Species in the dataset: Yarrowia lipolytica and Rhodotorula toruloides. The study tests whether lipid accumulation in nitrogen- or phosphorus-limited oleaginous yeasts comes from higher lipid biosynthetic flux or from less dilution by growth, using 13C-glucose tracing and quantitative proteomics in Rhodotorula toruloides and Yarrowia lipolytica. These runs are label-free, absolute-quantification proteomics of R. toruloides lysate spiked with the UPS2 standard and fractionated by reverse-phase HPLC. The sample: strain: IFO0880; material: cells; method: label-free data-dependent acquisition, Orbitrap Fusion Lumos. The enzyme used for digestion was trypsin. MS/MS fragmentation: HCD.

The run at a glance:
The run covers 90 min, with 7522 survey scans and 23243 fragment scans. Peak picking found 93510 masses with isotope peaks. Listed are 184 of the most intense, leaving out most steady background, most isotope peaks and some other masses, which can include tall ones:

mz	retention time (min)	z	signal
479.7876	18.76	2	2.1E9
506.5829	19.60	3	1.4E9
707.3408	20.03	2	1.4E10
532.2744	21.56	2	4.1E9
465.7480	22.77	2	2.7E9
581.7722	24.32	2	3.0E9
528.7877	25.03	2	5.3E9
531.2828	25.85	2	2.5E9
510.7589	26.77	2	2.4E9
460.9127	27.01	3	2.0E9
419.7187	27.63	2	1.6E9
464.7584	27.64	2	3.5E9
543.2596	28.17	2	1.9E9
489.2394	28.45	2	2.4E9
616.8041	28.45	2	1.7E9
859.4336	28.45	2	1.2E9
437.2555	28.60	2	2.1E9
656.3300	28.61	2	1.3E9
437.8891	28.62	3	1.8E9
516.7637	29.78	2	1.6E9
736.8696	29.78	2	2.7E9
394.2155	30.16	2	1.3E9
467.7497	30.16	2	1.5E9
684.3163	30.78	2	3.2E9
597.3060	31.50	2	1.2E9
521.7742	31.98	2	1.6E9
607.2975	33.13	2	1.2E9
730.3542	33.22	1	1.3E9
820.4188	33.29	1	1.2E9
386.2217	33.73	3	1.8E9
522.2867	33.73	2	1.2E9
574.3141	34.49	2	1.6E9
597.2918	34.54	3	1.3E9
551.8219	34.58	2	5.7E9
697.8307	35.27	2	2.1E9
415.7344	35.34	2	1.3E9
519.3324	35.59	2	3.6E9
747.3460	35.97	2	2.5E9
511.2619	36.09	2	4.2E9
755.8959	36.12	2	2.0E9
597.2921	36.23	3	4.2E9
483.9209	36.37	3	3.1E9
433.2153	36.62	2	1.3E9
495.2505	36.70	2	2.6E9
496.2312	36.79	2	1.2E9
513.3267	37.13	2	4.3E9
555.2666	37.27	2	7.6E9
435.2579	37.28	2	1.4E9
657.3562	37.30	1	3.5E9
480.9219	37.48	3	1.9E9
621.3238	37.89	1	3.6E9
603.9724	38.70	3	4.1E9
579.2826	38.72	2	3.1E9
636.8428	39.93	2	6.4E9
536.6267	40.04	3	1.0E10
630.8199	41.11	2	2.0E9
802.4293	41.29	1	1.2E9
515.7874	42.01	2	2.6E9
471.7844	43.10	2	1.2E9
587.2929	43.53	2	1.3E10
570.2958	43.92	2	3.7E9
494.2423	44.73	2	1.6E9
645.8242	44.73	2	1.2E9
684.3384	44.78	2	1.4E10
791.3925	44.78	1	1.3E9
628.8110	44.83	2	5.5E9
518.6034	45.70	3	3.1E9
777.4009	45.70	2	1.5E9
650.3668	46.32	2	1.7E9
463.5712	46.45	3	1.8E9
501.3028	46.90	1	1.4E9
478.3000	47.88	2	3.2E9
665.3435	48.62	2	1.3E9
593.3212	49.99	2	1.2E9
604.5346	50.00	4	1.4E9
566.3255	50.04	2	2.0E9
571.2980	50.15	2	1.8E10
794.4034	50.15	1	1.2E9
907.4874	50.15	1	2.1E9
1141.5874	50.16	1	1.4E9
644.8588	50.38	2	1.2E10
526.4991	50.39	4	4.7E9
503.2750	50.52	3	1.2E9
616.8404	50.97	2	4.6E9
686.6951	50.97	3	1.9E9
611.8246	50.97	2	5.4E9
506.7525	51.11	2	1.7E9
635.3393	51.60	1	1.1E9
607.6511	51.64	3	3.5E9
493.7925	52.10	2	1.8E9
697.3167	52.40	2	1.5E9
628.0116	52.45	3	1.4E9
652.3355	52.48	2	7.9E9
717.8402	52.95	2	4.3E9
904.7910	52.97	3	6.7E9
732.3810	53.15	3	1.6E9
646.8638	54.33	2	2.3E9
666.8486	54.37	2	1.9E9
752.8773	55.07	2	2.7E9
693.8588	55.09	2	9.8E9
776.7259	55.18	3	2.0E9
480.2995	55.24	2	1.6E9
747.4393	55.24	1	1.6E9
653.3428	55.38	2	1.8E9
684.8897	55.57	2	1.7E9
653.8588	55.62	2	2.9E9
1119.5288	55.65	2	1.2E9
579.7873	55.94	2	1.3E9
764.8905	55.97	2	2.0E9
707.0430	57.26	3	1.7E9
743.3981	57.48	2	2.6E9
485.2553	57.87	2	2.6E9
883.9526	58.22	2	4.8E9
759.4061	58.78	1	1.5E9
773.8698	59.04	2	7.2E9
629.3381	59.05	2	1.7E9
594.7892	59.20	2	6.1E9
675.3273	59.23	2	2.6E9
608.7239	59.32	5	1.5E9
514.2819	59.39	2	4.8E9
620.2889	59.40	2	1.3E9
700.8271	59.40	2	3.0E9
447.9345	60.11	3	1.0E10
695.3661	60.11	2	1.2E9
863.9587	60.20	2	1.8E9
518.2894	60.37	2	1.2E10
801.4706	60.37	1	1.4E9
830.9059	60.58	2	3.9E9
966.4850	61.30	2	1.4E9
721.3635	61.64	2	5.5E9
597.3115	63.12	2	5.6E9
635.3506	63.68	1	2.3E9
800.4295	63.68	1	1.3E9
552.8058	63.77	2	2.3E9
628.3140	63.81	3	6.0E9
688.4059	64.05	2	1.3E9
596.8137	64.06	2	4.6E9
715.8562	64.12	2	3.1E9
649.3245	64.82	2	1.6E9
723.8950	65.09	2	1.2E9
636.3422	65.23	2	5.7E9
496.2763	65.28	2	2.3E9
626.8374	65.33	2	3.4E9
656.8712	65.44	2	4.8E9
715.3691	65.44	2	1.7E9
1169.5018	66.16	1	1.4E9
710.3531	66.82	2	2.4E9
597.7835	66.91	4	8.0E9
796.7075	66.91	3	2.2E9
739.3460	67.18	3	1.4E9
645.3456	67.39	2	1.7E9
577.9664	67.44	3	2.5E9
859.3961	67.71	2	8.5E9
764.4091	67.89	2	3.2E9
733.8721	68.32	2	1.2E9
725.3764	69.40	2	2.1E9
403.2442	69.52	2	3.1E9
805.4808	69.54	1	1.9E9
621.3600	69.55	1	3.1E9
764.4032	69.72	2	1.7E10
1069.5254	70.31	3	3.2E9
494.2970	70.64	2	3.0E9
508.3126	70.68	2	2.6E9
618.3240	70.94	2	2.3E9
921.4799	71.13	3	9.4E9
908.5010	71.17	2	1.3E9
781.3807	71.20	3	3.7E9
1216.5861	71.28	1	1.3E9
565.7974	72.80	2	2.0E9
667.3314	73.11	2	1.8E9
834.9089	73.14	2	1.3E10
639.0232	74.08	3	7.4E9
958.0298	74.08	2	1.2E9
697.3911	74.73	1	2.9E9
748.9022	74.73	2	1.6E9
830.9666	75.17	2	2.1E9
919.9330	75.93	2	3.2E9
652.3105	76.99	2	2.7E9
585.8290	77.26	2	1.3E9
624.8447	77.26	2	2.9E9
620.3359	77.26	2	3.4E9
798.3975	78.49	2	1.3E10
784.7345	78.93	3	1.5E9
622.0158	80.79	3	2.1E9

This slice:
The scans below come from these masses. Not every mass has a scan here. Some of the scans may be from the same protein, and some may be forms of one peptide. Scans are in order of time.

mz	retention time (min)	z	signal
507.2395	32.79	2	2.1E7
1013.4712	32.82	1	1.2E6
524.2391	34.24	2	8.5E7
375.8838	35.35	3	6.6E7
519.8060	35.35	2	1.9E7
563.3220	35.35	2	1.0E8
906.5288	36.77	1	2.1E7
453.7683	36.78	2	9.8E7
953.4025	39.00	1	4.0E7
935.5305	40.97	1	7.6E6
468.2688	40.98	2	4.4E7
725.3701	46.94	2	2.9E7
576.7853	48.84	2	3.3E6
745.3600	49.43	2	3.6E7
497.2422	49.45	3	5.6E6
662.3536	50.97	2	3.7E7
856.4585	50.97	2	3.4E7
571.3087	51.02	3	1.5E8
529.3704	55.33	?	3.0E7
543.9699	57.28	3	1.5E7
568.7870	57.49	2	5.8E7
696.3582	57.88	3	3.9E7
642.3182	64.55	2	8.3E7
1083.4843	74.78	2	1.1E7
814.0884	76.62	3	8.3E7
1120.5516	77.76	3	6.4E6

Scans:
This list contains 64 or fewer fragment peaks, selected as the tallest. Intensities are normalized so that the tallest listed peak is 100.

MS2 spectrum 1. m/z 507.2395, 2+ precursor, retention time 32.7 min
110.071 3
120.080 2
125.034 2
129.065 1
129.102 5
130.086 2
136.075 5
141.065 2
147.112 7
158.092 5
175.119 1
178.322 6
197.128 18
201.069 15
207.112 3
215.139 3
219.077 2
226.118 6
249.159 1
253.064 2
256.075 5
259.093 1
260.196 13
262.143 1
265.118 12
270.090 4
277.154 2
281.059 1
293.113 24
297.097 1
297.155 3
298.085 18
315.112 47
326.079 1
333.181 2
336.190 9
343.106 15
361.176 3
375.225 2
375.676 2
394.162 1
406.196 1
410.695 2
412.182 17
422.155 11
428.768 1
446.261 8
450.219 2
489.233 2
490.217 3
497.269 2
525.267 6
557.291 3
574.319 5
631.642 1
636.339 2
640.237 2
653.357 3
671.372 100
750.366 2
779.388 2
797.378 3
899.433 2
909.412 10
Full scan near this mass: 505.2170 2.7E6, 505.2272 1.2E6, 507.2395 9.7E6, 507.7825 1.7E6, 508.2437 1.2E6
Marked peaks:
* 147.112 = y1 +K
* 260.196 = y2 +I
* 375.225 = y3 +D
* 446.261 = y4 +A
* 574.319 = y5 +Q
* 671.372 = y6 +P
* 336.190 = y6++
* 899.433 = y7 +C[Nethylmaleimide]
* 450.219 = y7++
* 343.106 = b2 +NC[Nethylmaleimide]
* 129.102 = y1-H2O
* 130.086 = y1-NH3
* 557.291 = y5-NH3
* 653.357 = y6-H2O
* 326.079 = b2-NH3
* 315.112 = a2
* 226.118 = int. PQ
* 297.155 = int. PQA
* 412.182 = int. PQAD
* 525.267 = int. PQADI
Peptide call: NC[Nethylmaleimide]PQADIK
Certainty: 99%
Source protein: Amine oxidase domain-containing protein (AAT19DRAFT_10370, A0A2T0A0I1)

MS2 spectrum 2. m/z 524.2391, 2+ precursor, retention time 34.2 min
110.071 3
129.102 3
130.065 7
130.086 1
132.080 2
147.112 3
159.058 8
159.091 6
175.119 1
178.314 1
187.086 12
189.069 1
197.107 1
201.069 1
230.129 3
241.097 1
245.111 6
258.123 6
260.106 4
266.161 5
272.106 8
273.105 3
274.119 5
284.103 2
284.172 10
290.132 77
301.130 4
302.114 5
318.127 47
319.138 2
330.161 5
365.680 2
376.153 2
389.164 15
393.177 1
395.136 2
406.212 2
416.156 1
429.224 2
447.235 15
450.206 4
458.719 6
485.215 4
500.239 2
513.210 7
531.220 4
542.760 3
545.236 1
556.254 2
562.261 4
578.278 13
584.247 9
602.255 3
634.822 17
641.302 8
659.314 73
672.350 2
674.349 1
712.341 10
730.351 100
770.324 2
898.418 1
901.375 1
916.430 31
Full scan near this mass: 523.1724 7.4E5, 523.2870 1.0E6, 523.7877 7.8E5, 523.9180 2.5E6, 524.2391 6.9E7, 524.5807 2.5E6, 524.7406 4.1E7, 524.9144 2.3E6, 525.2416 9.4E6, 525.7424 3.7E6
Marked peaks:
* 147.112 = y1 +K
* 284.172 = y2 +H
* 447.235 = y3 +Y
* 562.261 = y4 +D
* 659.314 = y5 +P
* 330.161 = y5++
* 730.351 = y6 +A
* 365.680 = y6++
* 916.430 = y7 +W
* 458.719 = y7++
* 318.127 = b2 +MW
* 389.164 = b3 +A
* 129.102 = y1-H2O
* 130.086 = y1-NH3
* 266.161 = y2-H2O
* 429.224 = y3-H2O
* 545.236 = y4-NH3
* 641.302 = y5-H2O
* 712.341 = y6-H2O
* 898.418 = y7-H2O
* 450.206 = y7-NH3++
* 290.132 = a2
* 230.129 = int. WA-CO
* 258.123 = int. WA
* 301.130 = int. YH
* 376.153 = int. PDY
* 416.156 = int. DYH
* 513.210 = int. PDYH
* 110.071 = imm H
* 159.091 = imm W
Peptide call: MWAPDYHK
Certainty: 99%
Source protein: BY PROTMAP: gi|472588555|gb|EMS26027.1| NADH dehydrogenase (Ubiquinone) 1 beta subcomplex 8 [Rhodosporidium toruloides NP11] gi|647396344|emb|CDR38440.1| RHTO0S03e09538g1_1 [Rhodosporidium toruloides] (FGENESH: predicted gene_1.478, A0A0K3C7I1)

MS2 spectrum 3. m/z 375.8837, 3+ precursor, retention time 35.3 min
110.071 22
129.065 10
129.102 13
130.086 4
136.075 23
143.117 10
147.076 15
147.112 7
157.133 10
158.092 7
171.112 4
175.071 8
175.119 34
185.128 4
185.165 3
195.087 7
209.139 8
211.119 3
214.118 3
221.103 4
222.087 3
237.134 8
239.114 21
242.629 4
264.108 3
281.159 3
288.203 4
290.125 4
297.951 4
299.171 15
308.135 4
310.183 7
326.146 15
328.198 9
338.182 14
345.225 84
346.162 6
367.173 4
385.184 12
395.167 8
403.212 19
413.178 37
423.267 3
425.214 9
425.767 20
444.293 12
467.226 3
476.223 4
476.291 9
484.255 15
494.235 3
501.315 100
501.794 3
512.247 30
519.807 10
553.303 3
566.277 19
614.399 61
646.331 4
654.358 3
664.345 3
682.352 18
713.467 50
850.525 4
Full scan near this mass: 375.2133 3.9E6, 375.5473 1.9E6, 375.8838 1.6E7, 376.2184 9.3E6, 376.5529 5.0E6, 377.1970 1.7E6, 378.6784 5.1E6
Marked peaks:
* 175.119 = y1 +R
* 288.203 = y2 +I
* 345.225 = y3 +G
* 444.293 = y4 +V
* 501.315 = y5 +G
* 614.399 = y6 +I
* 713.467 = y7 +V
* 850.525 = y8 +H
* 425.767 = y8++
* 476.291 = y9++ +T
* 519.807 = y10++ +S
* 175.071 = b2 +SS
* 413.178 = b4 +TH
* 512.247 = b5 +V
* 682.352 = b7 +IG
* 158.092 = y1-NH3
* 328.198 = y3-NH3
* 395.167 = b4-H2O
* 494.235 = b5-H2O
* 664.345 = b7-H2O
* 147.076 = a2
* 385.184 = a4
* 484.255 = a5
* 654.358 = a7
* 143.117 = int. IG-CO
* 171.112 = int. IG
* 209.139 = int. HV-CO
* 211.119 = int. TH-CO
* 214.118 = int. GVG
* 221.103 = int. TH-H2O
* 237.134 = int. HV
* 239.114 = int. TH
* 308.135 = int. STH-H2O
* 326.146 = int. STH
* 338.182 = int. THV
* 425.214 = int. STHV
* 110.071 = imm H
Peptide call: SSTHVIGVGIR
Certainty: 99%
Source protein: Amine oxidase domain-containing protein (AAT19DRAFT_10370, A0A2T0A0I1)

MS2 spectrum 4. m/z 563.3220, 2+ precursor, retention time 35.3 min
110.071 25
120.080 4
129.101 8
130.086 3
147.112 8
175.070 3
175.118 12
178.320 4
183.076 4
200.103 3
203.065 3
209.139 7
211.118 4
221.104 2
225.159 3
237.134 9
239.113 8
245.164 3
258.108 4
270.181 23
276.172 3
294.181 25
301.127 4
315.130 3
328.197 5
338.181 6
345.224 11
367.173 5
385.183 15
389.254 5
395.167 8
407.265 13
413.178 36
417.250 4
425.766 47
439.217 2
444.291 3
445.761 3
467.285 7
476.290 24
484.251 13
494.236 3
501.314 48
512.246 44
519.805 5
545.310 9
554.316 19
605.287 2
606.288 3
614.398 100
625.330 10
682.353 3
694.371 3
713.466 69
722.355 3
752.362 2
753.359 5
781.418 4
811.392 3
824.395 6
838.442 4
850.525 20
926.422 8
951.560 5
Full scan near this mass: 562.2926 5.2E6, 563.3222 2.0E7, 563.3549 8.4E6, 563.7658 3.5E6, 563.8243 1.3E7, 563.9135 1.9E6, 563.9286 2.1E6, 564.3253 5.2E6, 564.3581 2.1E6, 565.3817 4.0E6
Same neutral mass as scan 3, at another charge and at about the same time. The peaks in common include that scan's y4, y5, y6, y7, y8, y8++, y9++ and y10++.
Marked peaks:
* 175.118 = y1 +R
* 345.224 = y3 +GI
* 444.291 = y4 +V
* 501.314 = y5 +G
* 614.398 = y6 +I
* 713.466 = y7 +V
* 850.525 = y8 +H
* 425.766 = y8++
* 476.290 = y9++ +T
* 519.805 = y10++ +S
* 175.070 = b2 +SS
* 413.178 = b4 +TH
* 512.246 = b5 +V
* 625.330 = b6 +I
* 682.353 = b7 +G
* 781.418 = b8 +V
* 838.442 = b9 +G
* 328.197 = y3-NH3
* 417.250 = y8-NH3++
* 467.285 = y9-H2O++
* 258.108 = b3-H2O
* 395.167 = b4-H2O
* 494.236 = b5-H2O
* 385.183 = a4
* 484.251 = a5
* 554.316 = p-H2O++
* 209.139 = int. HV-CO
* 211.118 = int. TH-CO
* 221.104 = int. TH-H2O
* 237.134 = int. HV
* 239.113 = int. TH
* 270.181 = int. VIG
* 338.181 = int. THV
* 110.071 = imm H
Peptide call: SSTHVIGVGIR
Certainty: 99%
Source protein: Amine oxidase domain-containing protein (AAT19DRAFT_10370, A0A2T0A0I1)

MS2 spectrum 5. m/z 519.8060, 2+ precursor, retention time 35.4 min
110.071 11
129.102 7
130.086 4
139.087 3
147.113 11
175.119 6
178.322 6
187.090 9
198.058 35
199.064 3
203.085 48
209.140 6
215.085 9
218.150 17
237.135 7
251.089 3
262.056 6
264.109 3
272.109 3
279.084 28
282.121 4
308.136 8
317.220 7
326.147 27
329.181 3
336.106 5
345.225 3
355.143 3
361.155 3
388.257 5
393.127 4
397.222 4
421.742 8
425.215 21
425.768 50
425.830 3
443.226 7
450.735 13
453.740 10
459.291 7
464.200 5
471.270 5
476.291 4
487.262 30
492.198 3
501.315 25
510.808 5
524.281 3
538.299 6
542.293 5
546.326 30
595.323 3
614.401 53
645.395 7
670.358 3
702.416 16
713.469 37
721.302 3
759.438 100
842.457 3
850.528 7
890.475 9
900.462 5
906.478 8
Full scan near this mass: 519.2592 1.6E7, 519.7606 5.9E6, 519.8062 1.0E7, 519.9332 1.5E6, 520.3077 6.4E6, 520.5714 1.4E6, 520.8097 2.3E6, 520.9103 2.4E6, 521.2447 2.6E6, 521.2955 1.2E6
Relative to scan 3, the neutral mass is about 87.03 Da lighter. The two peak together, so the shorter may have broken off the longer in the ion source. Shared peaks include scan 3's y1, y3, y5, y6, y7, y8, y8++ and y9++. Shifted by that mass: that scan's b4 to 326.147 (b3 here), b5 to 425.215 (b4 here), b7 to 595.323 (b6 here).
Marked peaks:
* 175.119 = y1 +R
* 345.225 = y3 +GI
* 501.315 = y5 +GV
* 614.401 = y6 +I
* 713.469 = y7 +V
* 850.528 = y8 +H
* 425.768 = y8++
* 476.291 = y9++ +T
* 326.147 = b3 +STH
* 425.215 = b4 +V
* 538.299 = b5 +I
* 595.323 = b6 +G
* 308.136 = b3-H2O
* 397.222 = a4
* 110.071 = imm H
Peptide call: STHVIGVGIR
Certainty: 99%
Source protein: Amine oxidase domain-containing protein (AAT19DRAFT_10370, A0A2T0A0I1)

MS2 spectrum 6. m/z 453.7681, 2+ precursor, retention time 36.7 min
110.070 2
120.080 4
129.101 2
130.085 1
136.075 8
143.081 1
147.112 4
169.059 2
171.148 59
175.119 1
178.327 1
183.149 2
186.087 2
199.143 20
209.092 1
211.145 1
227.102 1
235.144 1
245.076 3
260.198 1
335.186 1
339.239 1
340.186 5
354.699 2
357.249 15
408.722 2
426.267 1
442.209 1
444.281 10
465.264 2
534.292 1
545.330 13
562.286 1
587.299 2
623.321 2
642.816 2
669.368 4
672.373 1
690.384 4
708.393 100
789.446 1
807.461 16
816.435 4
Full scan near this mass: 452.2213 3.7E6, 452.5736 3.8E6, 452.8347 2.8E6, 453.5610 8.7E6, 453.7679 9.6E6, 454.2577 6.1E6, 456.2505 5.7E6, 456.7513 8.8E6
Marked peaks:
* 147.112 = y1 +K
* 260.198 = y2 +I
* 357.249 = y3 +P
* 444.281 = y4 +S
* 545.330 = y5 +T
* 708.393 = y6 +Y
* 354.699 = y6++
* 807.461 = y7 +V
* 199.143 = b2 +VV
* 129.101 = y1-H2O
* 130.085 = y1-NH3
* 339.239 = y3-H2O
* 426.267 = y4-H2O
* 690.384 = y6-H2O
* 789.446 = y7-H2O
* 171.148 = a2
* 183.149 = int. PI-CO
* 211.145 = int. PI
* 136.075 = imm Y
Peptide call: VVYTSPIK
Certainty: 99%
Source protein: BY PROTMAP: gi|647394422|emb|CDR35651.1| RHTO0S01e04082g1_1 [Rhodosporidium toruloides] (FGENESH: predicted gene_10.176, A0A0K3CKK7)

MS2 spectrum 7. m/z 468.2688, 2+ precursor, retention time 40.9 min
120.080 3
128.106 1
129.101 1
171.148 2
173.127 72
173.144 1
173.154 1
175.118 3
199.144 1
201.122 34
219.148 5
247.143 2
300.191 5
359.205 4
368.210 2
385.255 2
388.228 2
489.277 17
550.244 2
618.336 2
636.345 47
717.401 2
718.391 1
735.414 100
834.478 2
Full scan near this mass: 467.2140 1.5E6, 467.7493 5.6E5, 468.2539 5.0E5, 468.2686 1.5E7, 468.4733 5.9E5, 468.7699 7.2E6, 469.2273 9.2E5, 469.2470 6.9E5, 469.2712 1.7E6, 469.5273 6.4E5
Marked peaks:
* 175.118 = y1 +R
* 388.228 = y3 +NV
* 489.277 = y4 +T
* 636.345 = y5 +F
* 735.414 = y6 +V
* 368.210 = y6++
* 834.478 = y7 +V
* 201.122 = b2 +TV
* 300.191 = b3 +V
* 618.336 = y5-H2O
* 717.401 = y6-H2O
* 718.391 = y6-NH3
* 359.205 = y6-H2O++
* 173.127 = a2
* 171.148 = int. VV-CO
* 199.144 = int. VV
* 219.148 = int. VF-CO
* 247.143 = int. VF
* 120.080 = imm F
Peptide call: TVVFTNVR
Certainty: 99%
Source protein: BY PROTMAP: gi|647394422|emb|CDR35651.1| RHTO0S01e04082g1_1 [Rhodosporidium toruloides] (FGENESH: predicted gene_10.176, A0A0K3CKK7)

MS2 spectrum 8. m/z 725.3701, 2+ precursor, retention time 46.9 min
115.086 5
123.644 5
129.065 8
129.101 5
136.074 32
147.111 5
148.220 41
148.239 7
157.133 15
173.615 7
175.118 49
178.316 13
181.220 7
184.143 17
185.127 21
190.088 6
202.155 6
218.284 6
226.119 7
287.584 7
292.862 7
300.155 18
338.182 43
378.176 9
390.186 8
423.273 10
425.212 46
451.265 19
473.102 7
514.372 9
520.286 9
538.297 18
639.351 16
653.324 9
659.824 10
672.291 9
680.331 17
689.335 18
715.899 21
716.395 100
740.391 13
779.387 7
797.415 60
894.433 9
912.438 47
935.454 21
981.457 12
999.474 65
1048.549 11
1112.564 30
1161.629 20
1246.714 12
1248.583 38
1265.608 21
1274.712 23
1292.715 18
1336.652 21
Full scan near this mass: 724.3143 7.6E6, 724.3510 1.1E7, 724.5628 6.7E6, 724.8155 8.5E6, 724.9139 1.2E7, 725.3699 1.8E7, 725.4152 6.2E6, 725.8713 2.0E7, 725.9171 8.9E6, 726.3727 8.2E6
Marked peaks:
* 175.118 = y1 +R
* 425.212 = y3 +SY
* 639.351 = y5 +TI
* 740.391 = y6 +T
* 797.415 = y7 +G
* 999.474 = y9 +SD
* 1265.608 = y11 +H[Oxidation]L
* 1336.652 = y12 +A
* 185.127 = b2 +IA
* 338.182 = b3 +H[Oxidation]
* 451.265 = b4 +L
* 538.297 = b5 +S
* 653.324 = b6 +D
* 912.438 = b9 +GTT
* 1112.564 = b11 +IS
* 981.457 = y9-H2O
* 1248.583 = y11-NH3
* 659.824 = y12-H2O++
* 520.286 = b5-H2O
* 894.433 = b9-H2O
* 157.133 = a2
* 423.273 = a4
* 136.074 = imm Y
Peptide call: IAH[Oxidation]LSDGTTISYR
Certainty: 75%
Source protein: Amine oxidase domain-containing protein (AAT19DRAFT_10370, A0A2T0A0I1), if the peptide is right

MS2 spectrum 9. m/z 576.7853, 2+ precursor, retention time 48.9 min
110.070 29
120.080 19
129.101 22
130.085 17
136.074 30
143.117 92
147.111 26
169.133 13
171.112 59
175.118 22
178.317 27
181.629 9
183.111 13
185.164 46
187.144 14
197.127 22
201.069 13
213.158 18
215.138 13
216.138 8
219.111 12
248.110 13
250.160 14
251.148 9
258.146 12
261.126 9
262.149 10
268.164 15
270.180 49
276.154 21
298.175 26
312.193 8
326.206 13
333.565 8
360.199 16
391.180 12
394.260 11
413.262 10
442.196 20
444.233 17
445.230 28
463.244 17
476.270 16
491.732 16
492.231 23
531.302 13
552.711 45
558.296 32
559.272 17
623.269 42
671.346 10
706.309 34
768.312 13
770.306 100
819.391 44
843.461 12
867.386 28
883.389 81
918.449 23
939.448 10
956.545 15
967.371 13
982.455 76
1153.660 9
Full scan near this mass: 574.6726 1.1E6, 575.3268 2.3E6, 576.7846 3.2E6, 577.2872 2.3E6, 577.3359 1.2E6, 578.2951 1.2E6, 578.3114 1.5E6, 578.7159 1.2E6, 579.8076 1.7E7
Marked peaks:
* 147.111 = y1 +K
* 276.154 = y2 +E
* 391.180 = y3 +D
* 492.231 = y4 +T
* 623.269 = y5 +M
* 770.306 = y6 +M[Oxidation]
* 883.389 = y7 +I
* 442.196 = y7++
* 982.455 = y8 +V
* 491.732 = y8++
* 171.112 = b2 +GI
* 270.180 = b3 +V
* 129.101 = y1-H2O
* 130.085 = y1-NH3
* 258.146 = y2-H2O
* 706.309 = y6-CH4SO
* 819.391 = y7-CH4SO
* 143.117 = a2
* 185.164 = int. IV-CO
* 213.158 = int. IV
* 261.126 = int. IM[Oxidation]
Peptide call: GIVIM[Oxidation]MTDEK
Certainty: 98%
Source protein: BY PROTMAP: gi|647394422|emb|CDR35651.1| RHTO0S01e04082g1_1 [Rhodosporidium toruloides] (FGENESH: predicted gene_10.176, A0A0K3CKK7)

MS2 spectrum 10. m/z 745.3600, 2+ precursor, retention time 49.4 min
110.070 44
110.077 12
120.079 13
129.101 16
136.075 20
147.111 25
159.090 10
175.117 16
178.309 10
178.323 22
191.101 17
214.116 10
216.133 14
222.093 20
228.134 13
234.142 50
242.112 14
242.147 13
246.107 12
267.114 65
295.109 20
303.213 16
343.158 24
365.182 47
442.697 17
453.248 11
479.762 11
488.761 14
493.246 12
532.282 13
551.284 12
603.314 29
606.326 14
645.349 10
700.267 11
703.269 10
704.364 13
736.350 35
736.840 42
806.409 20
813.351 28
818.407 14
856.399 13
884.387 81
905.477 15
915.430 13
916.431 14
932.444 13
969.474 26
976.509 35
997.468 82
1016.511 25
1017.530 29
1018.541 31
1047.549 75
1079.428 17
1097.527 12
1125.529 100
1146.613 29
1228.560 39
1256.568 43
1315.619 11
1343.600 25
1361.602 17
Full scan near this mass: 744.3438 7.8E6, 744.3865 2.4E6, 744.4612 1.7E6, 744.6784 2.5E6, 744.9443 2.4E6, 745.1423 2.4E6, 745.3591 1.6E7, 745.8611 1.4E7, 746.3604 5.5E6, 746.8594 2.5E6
Marked peaks:
* 147.111 = y1 +K
* 234.142 = y2 +S
* 365.182 = y3 +M
* 493.246 = y4 +Q
* 606.326 = y5 +L
* 976.509 = y9
* 488.761 = y9++
* 700.267 = b5
* 813.351 = b6 +L
* 884.387 = b7 +A
* 442.697 = b7++
* 997.468 = b8 +L
* 1125.529 = b9 +Q
* 1256.568 = b10 +M
* 1343.600 = b11 +S
* 129.101 = y1-H2O
* 216.133 = y2-H2O
* 969.474 = a8
* 1097.527 = a9
* 736.350 = p-H2O++
* 736.840 = p-NH3++
* 242.147 = int. LQ
Peptide call: REC[Nethylmaleimide]EGLALQMSK
Certainty: 99%
Source protein: BY PROTMAP: gi|647394422|emb|CDR35651.1| RHTO0S01e04082g1_1 [Rhodosporidium toruloides] (FGENESH: predicted gene_10.176, A0A0K3CKK7)

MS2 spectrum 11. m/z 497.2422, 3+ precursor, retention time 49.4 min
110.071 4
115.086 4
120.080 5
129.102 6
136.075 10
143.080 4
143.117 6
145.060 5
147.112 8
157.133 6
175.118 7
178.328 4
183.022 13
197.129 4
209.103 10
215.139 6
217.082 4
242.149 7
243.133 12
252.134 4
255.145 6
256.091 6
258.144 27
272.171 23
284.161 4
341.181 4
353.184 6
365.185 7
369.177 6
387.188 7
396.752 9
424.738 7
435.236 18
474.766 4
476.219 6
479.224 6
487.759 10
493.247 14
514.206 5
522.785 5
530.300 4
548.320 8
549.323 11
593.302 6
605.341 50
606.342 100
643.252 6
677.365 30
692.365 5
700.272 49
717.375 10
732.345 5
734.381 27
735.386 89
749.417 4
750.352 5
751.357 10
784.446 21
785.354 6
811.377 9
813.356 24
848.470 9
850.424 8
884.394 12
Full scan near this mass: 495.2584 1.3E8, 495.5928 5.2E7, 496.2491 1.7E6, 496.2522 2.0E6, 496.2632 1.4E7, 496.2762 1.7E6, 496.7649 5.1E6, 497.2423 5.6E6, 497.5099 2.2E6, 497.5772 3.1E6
The same neutral mass as scan 10, at another charge and at about the same time. The peaks in common include that scan's b5, b6, b7, y1, y3 and y4.
Marked peaks:
* 147.112 = y1 +K
* 365.185 = y3 +MS
* 493.247 = y4 +Q
* 677.365 = y6 +AL
* 514.206 = b3 +REC[Nethylmaleimide]
* 643.252 = b4 +E
* 700.272 = b5 +G
* 813.356 = b6 +L
* 884.394 = b7 +A
* 129.102 = y1-H2O
* 476.219 = y4-NH3
Peptide call: REC[Nethylmaleimide]EGLALQMSK
Certainty: 99%
Source protein: BY PROTMAP: gi|647394422|emb|CDR35651.1| RHTO0S01e04082g1_1 [Rhodosporidium toruloides] (FGENESH: predicted gene_10.176, A0A0K3CKK7)

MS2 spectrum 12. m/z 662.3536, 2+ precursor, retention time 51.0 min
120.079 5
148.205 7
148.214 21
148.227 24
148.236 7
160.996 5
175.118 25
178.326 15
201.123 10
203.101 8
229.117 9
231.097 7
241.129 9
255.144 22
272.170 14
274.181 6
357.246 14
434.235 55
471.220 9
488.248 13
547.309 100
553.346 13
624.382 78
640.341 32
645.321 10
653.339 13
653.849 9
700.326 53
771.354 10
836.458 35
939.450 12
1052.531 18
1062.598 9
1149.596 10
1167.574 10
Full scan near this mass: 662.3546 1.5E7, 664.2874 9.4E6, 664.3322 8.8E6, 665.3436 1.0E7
Marked peaks:
* 175.118 = y1 +R
* 272.170 = y2 +P
* 553.346 = y5 +PAL
* 624.382 = y6 +A
* 836.458 = y8 +PD
* 547.309 = y10++ +TR
* 231.097 = b2 +TE
* 488.248 = b4 +TR
* 700.326 = b6 +PD
* 771.354 = b7 +A
* 939.450 = b9 +PA
* 1052.531 = b10 +L
* 1149.596 = b11 +P
* 255.144 = y2-NH3
* 471.220 = b4-NH3
* 203.101 = a2
* 653.339 = p-H2O++
* 653.849 = p-NH3++
Peptide call: TETRPDAPALPR
Certainty: 99%
Source protein: BY PROTMAP: gi|472588555|gb|EMS26027.1| NADH dehydrogenase (Ubiquinone) 1 beta subcomplex 8 [Rhodosporidium toruloides NP11] gi|647396344|emb|CDR38440.1| RHTO0S03e09538g1_1 [Rhodosporidium toruloides] (FGENESH: predicted gene_1.478, A0A0K3C7I1)

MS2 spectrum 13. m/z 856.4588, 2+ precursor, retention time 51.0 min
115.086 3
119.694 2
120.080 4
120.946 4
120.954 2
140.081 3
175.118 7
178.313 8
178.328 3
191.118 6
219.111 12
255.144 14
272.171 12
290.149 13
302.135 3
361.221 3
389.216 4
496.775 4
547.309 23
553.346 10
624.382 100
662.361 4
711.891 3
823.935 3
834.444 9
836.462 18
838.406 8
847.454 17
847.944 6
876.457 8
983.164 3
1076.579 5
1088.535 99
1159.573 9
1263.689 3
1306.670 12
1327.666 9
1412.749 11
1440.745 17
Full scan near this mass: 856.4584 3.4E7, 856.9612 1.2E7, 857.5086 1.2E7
Against scan 12, this peptide measures about 388.21 Da heavier. The two peak together, so the shorter may have broken off the longer in the ion source. Recurring here: that scan's y1, y2, y5, y6, y8 and y10++. Shifted by that mass: that scan's b4 to 876.457 (b8 here), b6 to 1088.535 (b10 here), b7 to 1159.573 (b11 here), b9 to 1327.666 (b13 here), b10 to 1440.745 (b14 here).
Marked peaks:
* 175.118 = y1 +R
* 272.171 = y2 +P
* 553.346 = y5 +PAL
* 624.382 = y6 +A
* 836.462 = y8 +PD
* 547.309 = y10++ +TR
* 662.361 = y12++ +TE
* 711.891 = y13++ +V
* 219.111 = b2 +AF
* 290.149 = b3 +A
* 389.216 = b4 +V
* 876.457 = b8
* 1088.535 = b10 +PD
* 1159.573 = b11 +A
* 1327.666 = b13 +PA
* 1440.745 = b14 +L
* 255.144 = y2-NH3
* 1076.579 = y10-NH3
* 1306.670 = y12-NH3
* 191.118 = a2
* 361.221 = a4
* 1412.749 = a14
* 847.454 = p-H2O++
* 847.944 = p-NH3++
* 120.080 = imm F
Peptide call: AFAVTETRPDAPALPR
Certainty: 99%
Source protein: BY PROTMAP: gi|472588555|gb|EMS26027.1| NADH dehydrogenase (Ubiquinone) 1 beta subcomplex 8 [Rhodosporidium toruloides NP11] gi|647396344|emb|CDR38440.1| RHTO0S03e09538g1_1 [Rhodosporidium toruloides] (FGENESH: predicted gene_1.478, A0A0K3C7I1)

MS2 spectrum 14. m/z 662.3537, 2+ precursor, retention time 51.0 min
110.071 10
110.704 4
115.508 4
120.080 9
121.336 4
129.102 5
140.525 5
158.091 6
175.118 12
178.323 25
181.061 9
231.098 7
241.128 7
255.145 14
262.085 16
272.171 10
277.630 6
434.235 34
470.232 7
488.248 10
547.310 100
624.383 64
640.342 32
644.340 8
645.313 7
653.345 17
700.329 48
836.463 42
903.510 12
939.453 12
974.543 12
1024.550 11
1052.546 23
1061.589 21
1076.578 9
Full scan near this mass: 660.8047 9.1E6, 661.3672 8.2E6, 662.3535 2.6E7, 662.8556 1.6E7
Marked peaks: -
Peptide call: no reliable match

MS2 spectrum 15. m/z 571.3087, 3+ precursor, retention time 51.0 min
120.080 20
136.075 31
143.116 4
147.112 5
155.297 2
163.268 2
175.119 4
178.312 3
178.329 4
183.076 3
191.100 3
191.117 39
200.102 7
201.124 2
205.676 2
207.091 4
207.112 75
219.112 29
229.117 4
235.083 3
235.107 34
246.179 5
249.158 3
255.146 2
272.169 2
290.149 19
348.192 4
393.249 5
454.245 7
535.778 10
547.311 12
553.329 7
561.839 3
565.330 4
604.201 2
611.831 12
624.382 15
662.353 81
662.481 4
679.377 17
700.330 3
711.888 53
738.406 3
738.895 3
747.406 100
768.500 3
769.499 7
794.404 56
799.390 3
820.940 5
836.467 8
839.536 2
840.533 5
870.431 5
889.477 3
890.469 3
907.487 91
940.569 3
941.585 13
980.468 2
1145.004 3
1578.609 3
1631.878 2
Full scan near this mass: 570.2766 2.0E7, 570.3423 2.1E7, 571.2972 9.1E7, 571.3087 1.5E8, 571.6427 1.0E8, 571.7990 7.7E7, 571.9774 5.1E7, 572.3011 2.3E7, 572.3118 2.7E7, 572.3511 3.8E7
Same neutral mass as scan 13, at another charge and at about the same time. Recurring here: that scan's b3, y1, y2, y6, y8, y10++, y12++ and y13++.
Marked peaks:
* 175.119 = y1 +R
* 272.169 = y2 +P
* 624.382 = y6
* 836.467 = y8 +PD
* 547.311 = y10++ +TR
* 611.831 = y11++ +E
* 662.353 = y12++ +T
* 711.888 = y13++ +V
* 747.406 = y14++ +A
* 820.940 = y15++ +F
* 219.112 = b2 +AF
* 290.149 = b3 +A
* 255.146 = y2-NH3
* 738.406 = y14-H2O++
* 738.895 = y14-NH3++
* 191.117 = a2
* 201.124 = int. VT
* 120.080 = imm F
Peptide call: AFAVTETRPDAPALPR
Certainty: 99%
Source protein: BY PROTMAP: gi|472588555|gb|EMS26027.1| NADH dehydrogenase (Ubiquinone) 1 beta subcomplex 8 [Rhodosporidium toruloides NP11] gi|647396344|emb|CDR38440.1| RHTO0S03e09538g1_1 [Rhodosporidium toruloides] (FGENESH: predicted gene_1.478, A0A0K3C7I1)

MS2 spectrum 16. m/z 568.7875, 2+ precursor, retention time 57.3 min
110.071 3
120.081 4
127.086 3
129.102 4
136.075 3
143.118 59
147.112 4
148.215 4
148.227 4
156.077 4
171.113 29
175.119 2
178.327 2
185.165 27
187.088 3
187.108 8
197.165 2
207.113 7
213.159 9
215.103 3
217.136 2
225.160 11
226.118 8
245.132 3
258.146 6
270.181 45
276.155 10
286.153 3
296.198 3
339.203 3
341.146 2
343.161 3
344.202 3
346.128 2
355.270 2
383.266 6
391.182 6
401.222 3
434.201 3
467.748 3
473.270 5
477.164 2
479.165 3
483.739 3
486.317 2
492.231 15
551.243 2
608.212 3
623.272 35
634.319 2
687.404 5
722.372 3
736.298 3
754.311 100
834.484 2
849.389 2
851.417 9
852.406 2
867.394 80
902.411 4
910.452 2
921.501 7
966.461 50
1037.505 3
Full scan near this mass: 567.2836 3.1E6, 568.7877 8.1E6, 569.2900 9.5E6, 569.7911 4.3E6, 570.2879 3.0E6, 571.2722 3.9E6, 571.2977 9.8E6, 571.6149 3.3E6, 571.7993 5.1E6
Against scan 9, this peptide measures about 16.00 Da lighter. The peaks in common include that scan's b2, b3, y1, y2, y3, y4 and y5. Moved by the same mass, divided by the ion's charge: scan 9's y6 to 754.311, y7 to 867.394, y7++ to 434.201, y8 to 966.461, y8++ to 483.739.
Marked peaks:
* 147.112 = y1 +K
* 276.155 = y2 +E
* 391.182 = y3 +D
* 492.231 = y4 +T
* 623.272 = y5 +M
* 754.311 = y6 +M
* 867.394 = y7 +I
* 434.201 = y7++
* 966.461 = y8 +V
* 483.739 = y8++
* 171.113 = b2 +GI
* 270.181 = b3 +V
* 383.266 = b4 +I
* 129.102 = y1-H2O
* 258.146 = y2-H2O
* 736.298 = y6-H2O
* 849.389 = y7-H2O
* 143.118 = a2
* 355.270 = a4
* 185.165 = int. IV-CO
* 213.159 = int. IV
* 217.136 = int. IM-CO
* 245.132 = int. IM
* 344.202 = int. VIM
* 346.128 = int. TDE
* 477.164 = int. MTDE
* 479.165 = int. MMTD
Peptide call: GIVIMMTDEK
Certainty: 99%
Source protein: BY PROTMAP: gi|647394422|emb|CDR35651.1| RHTO0S01e04082g1_1 [Rhodosporidium toruloides] (FGENESH: predicted gene_10.176, A0A0K3CKK7)

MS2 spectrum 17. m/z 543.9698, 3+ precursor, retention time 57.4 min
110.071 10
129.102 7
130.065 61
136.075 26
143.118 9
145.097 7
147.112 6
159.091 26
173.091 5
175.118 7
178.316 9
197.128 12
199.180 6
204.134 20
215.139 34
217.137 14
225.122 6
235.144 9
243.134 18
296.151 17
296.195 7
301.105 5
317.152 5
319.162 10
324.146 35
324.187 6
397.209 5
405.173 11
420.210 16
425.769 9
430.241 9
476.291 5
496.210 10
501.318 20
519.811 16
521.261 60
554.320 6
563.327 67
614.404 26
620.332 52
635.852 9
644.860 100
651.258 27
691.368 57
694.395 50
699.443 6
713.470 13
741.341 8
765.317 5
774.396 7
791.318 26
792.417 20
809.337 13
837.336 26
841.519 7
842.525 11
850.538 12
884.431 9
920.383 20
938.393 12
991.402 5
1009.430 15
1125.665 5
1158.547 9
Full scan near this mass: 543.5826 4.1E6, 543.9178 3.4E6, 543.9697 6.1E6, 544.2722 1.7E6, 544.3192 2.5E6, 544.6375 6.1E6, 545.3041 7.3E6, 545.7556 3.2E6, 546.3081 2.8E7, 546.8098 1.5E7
Relative to scan 4, the neutral mass is about 504.26 Da heavier. Recurring here: that scan's y1, y5, y6, y7, y8, y8++, y9++ and y10++.
Marked peaks:
* 175.118 = y1 +R
* 501.318 = y5
* 614.404 = y6 +I
* 713.470 = y7 +V
* 850.538 = y8 +H
* 425.769 = y8++
* 476.291 = y9++ +T
* 519.811 = y10++ +S
* 563.327 = y11++ +S
* 644.860 = y12++ +Y
* 430.241 = y12+++
* 694.395 = y13++ +V
* 243.134 = b2 +EL
* 554.320 = y11-H2O++
* 635.852 = y12-H2O++
* 225.122 = b2-H2O
* 215.139 = a2
* 110.071 = imm H
* 136.075 = imm Y
Peptide call: ELVYSSTHVIGVGIR
Certainty: 99%
Source protein: Amine oxidase domain-containing protein (AAT19DRAFT_10370, A0A2T0A0I1)
Likely also present: HWPDDWTAVTTDGK, 3+, precursor 543.58. Ions: y1 147.112, y2 204.134, y3 319.162, b2 324.146, y4 420.210, y5 521.261, y6 620.332, b5 651.258, y7 691.368, y8 792.417, b6 837.336, b7 938.393, b8 1009.430

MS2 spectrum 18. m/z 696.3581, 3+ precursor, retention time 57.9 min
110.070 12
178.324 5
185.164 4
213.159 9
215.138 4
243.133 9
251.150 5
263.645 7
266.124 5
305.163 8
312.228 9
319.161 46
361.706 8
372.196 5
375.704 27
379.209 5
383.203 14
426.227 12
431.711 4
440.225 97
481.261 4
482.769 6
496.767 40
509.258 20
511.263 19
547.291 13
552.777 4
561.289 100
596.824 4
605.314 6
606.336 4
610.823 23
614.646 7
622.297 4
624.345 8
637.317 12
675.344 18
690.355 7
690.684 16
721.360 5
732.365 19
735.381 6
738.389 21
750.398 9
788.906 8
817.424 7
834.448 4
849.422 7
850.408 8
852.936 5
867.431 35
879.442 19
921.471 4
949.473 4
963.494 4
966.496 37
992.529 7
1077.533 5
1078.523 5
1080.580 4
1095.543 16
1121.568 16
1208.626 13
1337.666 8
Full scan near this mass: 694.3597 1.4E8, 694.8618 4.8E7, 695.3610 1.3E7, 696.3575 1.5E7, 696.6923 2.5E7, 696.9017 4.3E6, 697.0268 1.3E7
Marked peaks: -
Peptide call: no reliable match

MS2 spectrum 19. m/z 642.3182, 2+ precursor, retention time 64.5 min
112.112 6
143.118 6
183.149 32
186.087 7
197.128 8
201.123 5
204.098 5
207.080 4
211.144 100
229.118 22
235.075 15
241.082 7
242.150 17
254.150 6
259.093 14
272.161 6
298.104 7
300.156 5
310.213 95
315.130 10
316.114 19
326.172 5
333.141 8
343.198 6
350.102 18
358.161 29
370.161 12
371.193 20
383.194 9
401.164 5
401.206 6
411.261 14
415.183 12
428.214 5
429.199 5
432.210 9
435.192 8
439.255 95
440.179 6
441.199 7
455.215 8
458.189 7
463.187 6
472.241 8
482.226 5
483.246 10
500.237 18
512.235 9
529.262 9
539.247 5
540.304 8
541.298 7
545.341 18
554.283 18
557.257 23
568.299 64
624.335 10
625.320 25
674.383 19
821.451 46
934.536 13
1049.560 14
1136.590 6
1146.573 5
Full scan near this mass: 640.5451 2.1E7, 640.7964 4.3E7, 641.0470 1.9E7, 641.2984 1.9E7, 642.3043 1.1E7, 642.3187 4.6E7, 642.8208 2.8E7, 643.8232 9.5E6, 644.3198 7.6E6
Marked peaks:
* 545.341 = y5
* 674.383 = y6 +E
* 821.451 = y7 +F
* 934.536 = y8 +I
* 1049.560 = y9 +D
* 1136.590 = y10 +S
* 235.075 = b2 +M[Oxidation]S
* 350.102 = b3 +D
* 463.187 = b4 +I
* 207.080 = a2
* 435.192 = a4
Peptide call: M[Oxidation]SDIFEGSLIR
Certainty: 99%
Source protein: BY PROTMAP: gi|647394422|emb|CDR35651.1| RHTO0S01e04082g1_1 [Rhodosporidium toruloides] (FGENESH: predicted gene_10.176, A0A0K3CKK7)

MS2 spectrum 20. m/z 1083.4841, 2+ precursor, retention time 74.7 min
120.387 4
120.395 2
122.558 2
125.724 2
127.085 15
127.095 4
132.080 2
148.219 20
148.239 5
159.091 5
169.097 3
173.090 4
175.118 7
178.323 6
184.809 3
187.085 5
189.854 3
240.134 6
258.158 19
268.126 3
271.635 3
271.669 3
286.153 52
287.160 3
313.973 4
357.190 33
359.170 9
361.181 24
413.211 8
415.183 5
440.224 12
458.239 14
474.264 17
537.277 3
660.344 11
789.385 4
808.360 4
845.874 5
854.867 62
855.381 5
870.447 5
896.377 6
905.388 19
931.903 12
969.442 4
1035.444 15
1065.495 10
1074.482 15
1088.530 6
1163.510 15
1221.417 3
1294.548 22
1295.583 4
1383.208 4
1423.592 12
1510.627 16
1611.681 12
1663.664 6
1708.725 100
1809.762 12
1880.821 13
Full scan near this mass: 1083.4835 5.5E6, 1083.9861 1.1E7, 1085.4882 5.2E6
Marked peaks:
* 175.118 = y1 +R
* 361.181 = y3 +GE
* 474.264 = y4 +L
* 660.344 = y5 +W
* 789.385 = y6 +E
* 286.153 = b2 +VW
* 357.190 = b3 +A
* 458.239 = b4 +T
* 440.224 = b4-H2O
* 537.277 = b5-H2O
* 258.158 = a2
* 359.170 = int. WAT
* 415.183 = int. PTSE
* 159.091 = imm W
Peptide call: VWATPTSEM[Oxidation]QC[Nethylmaleimide]EWLGER selected as M+2
Certainty: 99%
Source protein: Amine oxidase domain-containing protein (AAT19DRAFT_10370, A0A2T0A0I1)

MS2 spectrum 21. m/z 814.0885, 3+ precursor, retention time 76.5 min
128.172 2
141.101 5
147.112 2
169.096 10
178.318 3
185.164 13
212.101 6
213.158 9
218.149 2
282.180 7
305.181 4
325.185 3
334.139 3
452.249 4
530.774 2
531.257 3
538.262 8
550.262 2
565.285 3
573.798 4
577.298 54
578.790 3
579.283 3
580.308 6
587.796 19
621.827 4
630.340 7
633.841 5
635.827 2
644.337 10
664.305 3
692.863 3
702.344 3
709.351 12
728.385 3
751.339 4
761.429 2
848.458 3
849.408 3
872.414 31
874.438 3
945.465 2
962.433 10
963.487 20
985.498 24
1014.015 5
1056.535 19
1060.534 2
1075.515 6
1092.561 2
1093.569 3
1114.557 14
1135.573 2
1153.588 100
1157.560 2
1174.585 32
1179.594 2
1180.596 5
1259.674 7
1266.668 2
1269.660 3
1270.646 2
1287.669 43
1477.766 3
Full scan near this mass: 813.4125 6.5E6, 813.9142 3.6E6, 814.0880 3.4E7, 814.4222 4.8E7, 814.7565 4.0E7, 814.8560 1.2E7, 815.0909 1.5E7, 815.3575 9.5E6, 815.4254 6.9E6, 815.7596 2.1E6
Marked peaks:
* 147.112 = y1 +K
* 218.149 = y2 +A
* 305.181 = y3 +S
* 452.249 = y4 +F
* 580.308 = y5 +Q
* 709.351 = y6 +E
* 872.414 = y7 +Y
* 985.498 = y8 +L
* 1056.535 = y9 +A
* 1153.588 = y10 +P
* 577.298 = y10++
* 1266.668 = y11 +L
* 633.841 = y11++
* 1477.766 = y13 +PN
* 1014.015 = y18++
* 1114.557 = y20++ +SN
* 213.158 = b2 +LV
* 761.429 = b7
* 848.458 = b8 +S
* 963.487 = b9 +D
* 1060.534 = b10 +P
* 530.774 = b10++
* 1174.585 = b11 +N
* 587.796 = b11++
* 1287.669 = b12 +L
* 644.337 = b12++
* 692.863 = b13++ +P
* 728.385 = b14++ +A
* 1135.573 = y10-H2O
* 282.180 = b3-H2O
* 1157.560 = b11-NH3
* 578.790 = b11-H2O++
* 579.283 = b11-NH3++
* 1269.660 = b12-H2O
* 1270.646 = b12-NH3
* 635.827 = b12-NH3++
* 185.164 = a2
* 1259.674 = a12
* 141.101 = int. PA-CO
* 169.096 = int. PA
* 212.101 = int. NP
* 325.185 = int. NPL
* 550.262 = int. PLHSD
* 702.344 = int. PALYEQ
Peptide call: LVSNPLHSDPNLPALYEQFSAK
Certainty: 99%
Source protein: BY PROTMAP: gi|647394422|emb|CDR35651.1| RHTO0S01e04082g1_1 [Rhodosporidium toruloides] (FGENESH: predicted gene_10.176, A0A0K3CKK7)

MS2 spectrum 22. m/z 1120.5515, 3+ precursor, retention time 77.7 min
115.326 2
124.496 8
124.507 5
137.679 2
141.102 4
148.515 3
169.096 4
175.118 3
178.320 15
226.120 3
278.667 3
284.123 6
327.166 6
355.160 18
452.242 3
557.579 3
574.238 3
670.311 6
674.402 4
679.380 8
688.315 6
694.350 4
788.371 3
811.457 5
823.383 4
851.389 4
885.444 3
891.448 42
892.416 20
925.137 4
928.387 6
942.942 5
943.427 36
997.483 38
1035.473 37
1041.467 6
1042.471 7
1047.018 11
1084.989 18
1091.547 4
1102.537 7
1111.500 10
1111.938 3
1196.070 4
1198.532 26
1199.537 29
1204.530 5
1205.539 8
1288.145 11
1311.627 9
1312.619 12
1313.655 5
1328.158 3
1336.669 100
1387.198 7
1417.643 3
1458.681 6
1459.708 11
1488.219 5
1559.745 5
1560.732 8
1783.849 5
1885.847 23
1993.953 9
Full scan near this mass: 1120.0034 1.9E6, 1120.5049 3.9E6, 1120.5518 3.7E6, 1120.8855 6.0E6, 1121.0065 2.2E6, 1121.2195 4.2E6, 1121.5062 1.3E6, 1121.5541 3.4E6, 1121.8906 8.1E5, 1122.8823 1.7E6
Marked peaks:
* 175.118 = y1 +R
* 674.402 = y6
* 811.457 = y7 +H
* 1313.655 = y12
* 1783.849 = y16
* 892.416 = y16++
* 1993.953 = y18 +PL
* 997.483 = y18++
* 1047.018 = y19++ +V
* 1288.145 = y24++
* 1336.669 = y25++ +P
* 1387.198 = y26++ +T
* 1488.219 = y28++ +SD
* 688.315 = b7
* 1102.537 = y20-NH3++
* 1328.158 = y25-NH3++
* 670.311 = b7-H2O
Peptide call: ELAASDTPPSGLQVPLPDEESQESAHALMLAR
Certainty: 90%
Source protein: Fms-interacting protein-domain containing protein (FGENESH: predicted gene_8.188, A0A0K3CIK1)
Likely also present: APGEPC[Nethylmaleimide]TFIYPDEVEQYR, 2+, precursor 1120.00. Ions: b2 169.096, b3 226.120, b4 355.160, y5 694.350, b8 928.387, y8 1035.473, b9 1041.467, y9 1198.532, b10 1204.530, y10 1311.627, y11 1458.681, y12 1559.745

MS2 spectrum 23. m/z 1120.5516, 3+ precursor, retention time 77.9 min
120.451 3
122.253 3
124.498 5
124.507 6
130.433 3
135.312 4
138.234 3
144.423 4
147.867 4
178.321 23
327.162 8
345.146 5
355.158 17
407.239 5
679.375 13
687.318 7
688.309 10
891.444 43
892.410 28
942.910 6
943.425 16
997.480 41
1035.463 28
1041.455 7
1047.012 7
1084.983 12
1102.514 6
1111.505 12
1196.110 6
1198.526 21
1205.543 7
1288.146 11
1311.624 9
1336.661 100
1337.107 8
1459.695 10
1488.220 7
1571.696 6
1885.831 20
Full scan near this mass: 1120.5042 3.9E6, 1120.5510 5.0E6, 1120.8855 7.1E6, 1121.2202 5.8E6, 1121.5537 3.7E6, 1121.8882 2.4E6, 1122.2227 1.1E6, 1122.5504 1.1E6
The same precursor as scan 22 and at about the same time. The peaks in common include scan 22's b7, y16++, y18++, y19++, y24++, y25++ and y28++.
Marked peaks:
* 892.410 = y16++
* 997.480 = y18++ +PL
* 1047.012 = y19++ +V
* 1288.146 = y24++
* 1336.661 = y25++ +P
* 1488.220 = y28++ +SDT
* 688.309 = b7
Peptide call: ELAASDTPPSGLQVPLPDEESQESAHALMLAR
Certainty: 60%
Source protein: Fms-interacting protein-domain containing protein (FGENESH: predicted gene_8.188, A0A0K3CIK1), if the peptide is right

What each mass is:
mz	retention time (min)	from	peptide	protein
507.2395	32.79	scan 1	NC[Nethylmaleimide]PQADIK	Amine oxidase domain-containing protein (A0A2T0A0I1)
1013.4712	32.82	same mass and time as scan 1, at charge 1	NC[Nethylmaleimide]PQADIK	Amine oxidase domain-containing protein (A0A2T0A0I1)
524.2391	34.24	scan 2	MWAPDYHK	BY PROTMAP: gi|472588555|gb|EMS26027.1| NADH dehydrogenase (Ubiquinone) 1 beta subcomplex 8 [Rhodosporidium toruloides NP11] gi|647396344|emb|CDR38440.1| RHTO0S03e09538g1_1 [Rhodosporidium toruloides] (A0A0K3C7I1)
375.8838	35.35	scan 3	SSTHVIGVGIR	Amine oxidase domain-containing protein (A0A2T0A0I1)
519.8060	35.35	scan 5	STHVIGVGIR	Amine oxidase domain-containing protein (A0A2T0A0I1)
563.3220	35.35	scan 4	SSTHVIGVGIR	Amine oxidase domain-containing protein (A0A2T0A0I1)
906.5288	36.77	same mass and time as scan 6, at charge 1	VVYTSPIK	BY PROTMAP: gi|647394422|emb|CDR35651.1| RHTO0S01e04082g1_1 [Rhodosporidium toruloides] (A0A0K3CKK7)
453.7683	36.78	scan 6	VVYTSPIK	BY PROTMAP: gi|647394422|emb|CDR35651.1| RHTO0S01e04082g1_1 [Rhodosporidium toruloides] (A0A0K3CKK7)
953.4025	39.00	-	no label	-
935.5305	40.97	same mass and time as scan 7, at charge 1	TVVFTNVR	BY PROTMAP: gi|647394422|emb|CDR35651.1| RHTO0S01e04082g1_1 [Rhodosporidium toruloides] (A0A0K3CKK7)
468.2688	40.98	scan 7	TVVFTNVR	BY PROTMAP: gi|647394422|emb|CDR35651.1| RHTO0S01e04082g1_1 [Rhodosporidium toruloides] (A0A0K3CKK7)
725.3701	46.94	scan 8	IAH[Oxidation]LSDGTTISYR (uncertain)	Amine oxidase domain-containing protein (A0A2T0A0I1), if the peptide is right
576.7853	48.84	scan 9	GIVIM[Oxidation]MTDEK	BY PROTMAP: gi|647394422|emb|CDR35651.1| RHTO0S01e04082g1_1 [Rhodosporidium toruloides] (A0A0K3CKK7)
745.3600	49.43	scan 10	REC[Nethylmaleimide]EGLALQMSK	BY PROTMAP: gi|647394422|emb|CDR35651.1| RHTO0S01e04082g1_1 [Rhodosporidium toruloides] (A0A0K3CKK7)
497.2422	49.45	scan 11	REC[Nethylmaleimide]EGLALQMSK	BY PROTMAP: gi|647394422|emb|CDR35651.1| RHTO0S01e04082g1_1 [Rhodosporidium toruloides] (A0A0K3CKK7)
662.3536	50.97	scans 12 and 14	TETRPDAPALPR	BY PROTMAP: gi|472588555|gb|EMS26027.1| NADH dehydrogenase (Ubiquinone) 1 beta subcomplex 8 [Rhodosporidium toruloides NP11] gi|647396344|emb|CDR38440.1| RHTO0S03e09538g1_1 [Rhodosporidium toruloides] (A0A0K3C7I1)
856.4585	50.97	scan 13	AFAVTETRPDAPALPR	BY PROTMAP: gi|472588555|gb|EMS26027.1| NADH dehydrogenase (Ubiquinone) 1 beta subcomplex 8 [Rhodosporidium toruloides NP11] gi|647396344|emb|CDR38440.1| RHTO0S03e09538g1_1 [Rhodosporidium toruloides] (A0A0K3C7I1)
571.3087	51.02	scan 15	AFAVTETRPDAPALPR	BY PROTMAP: gi|472588555|gb|EMS26027.1| NADH dehydrogenase (Ubiquinone) 1 beta subcomplex 8 [Rhodosporidium toruloides NP11] gi|647396344|emb|CDR38440.1| RHTO0S03e09538g1_1 [Rhodosporidium toruloides] (A0A0K3C7I1)
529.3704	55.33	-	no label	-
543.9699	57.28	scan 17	ELVYSSTHVIGVGIR	Amine oxidase domain-containing protein (A0A2T0A0I1)
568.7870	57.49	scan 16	GIVIMMTDEK	BY PROTMAP: gi|647394422|emb|CDR35651.1| RHTO0S01e04082g1_1 [Rhodosporidium toruloides] (A0A0K3CKK7)
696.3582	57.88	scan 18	no label	-
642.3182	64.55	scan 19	M[Oxidation]SDIFEGSLIR	BY PROTMAP: gi|647394422|emb|CDR35651.1| RHTO0S01e04082g1_1 [Rhodosporidium toruloides] (A0A0K3CKK7)
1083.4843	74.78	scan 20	VWATPTSEM[Oxidation]QC[Nethylmaleimide]EWLGER selected as M+2	Amine oxidase domain-containing protein (A0A2T0A0I1)
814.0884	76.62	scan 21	LVSNPLHSDPNLPALYEQFSAK	BY PROTMAP: gi|647394422|emb|CDR35651.1| RHTO0S01e04082g1_1 [Rhodosporidium toruloides] (A0A0K3CKK7)
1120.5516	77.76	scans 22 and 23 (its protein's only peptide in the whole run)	ELAASDTPPSGLQVPLPDEESQESAHALMLAR	Fms-interacting protein-domain containing protein (A0A0K3CIK1) (rests on one peptide)

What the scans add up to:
- Scans 1, 3, 4, 5, 17 and 20: 5 peptides of Amine oxidase domain-containing protein (AAT19DRAFT_10370, A0A2T0A0I1). These scans cover residues 168-184, 290-304 and 339-346 of its 502 residues. Scan 8 may belong here too.
- Scans 2, 12, 13 and 15: 3 peptides of BY PROTMAP: gi|472588555|gb|EMS26027.1| NADH dehydrogenase (Ubiquinone) 1 beta subcomplex 8 [Rhodosporidium toruloides NP11] gi|647396344|emb|CDR38440.1| RHTO0S03e09538g1_1 [Rhodosporidium toruloides] (FGENESH: predicted gene_1.478, A0A0K3C7I1). These scans cover residues 91-98 and 119-134 of its 165 residues.
- Scans 6, 7, 9, 10, 11, 16, 19 and 21: 6 peptides of BY PROTMAP: gi|647394422|emb|CDR35651.1| RHTO0S01e04082g1_1 [Rhodosporidium toruloides] (FGENESH: predicted gene_10.176, A0A0K3CKK7). These scans cover residues 208-215, 429-440, 527-534, 565-574, 849-870 and 1030-1040 of its 1089 residues.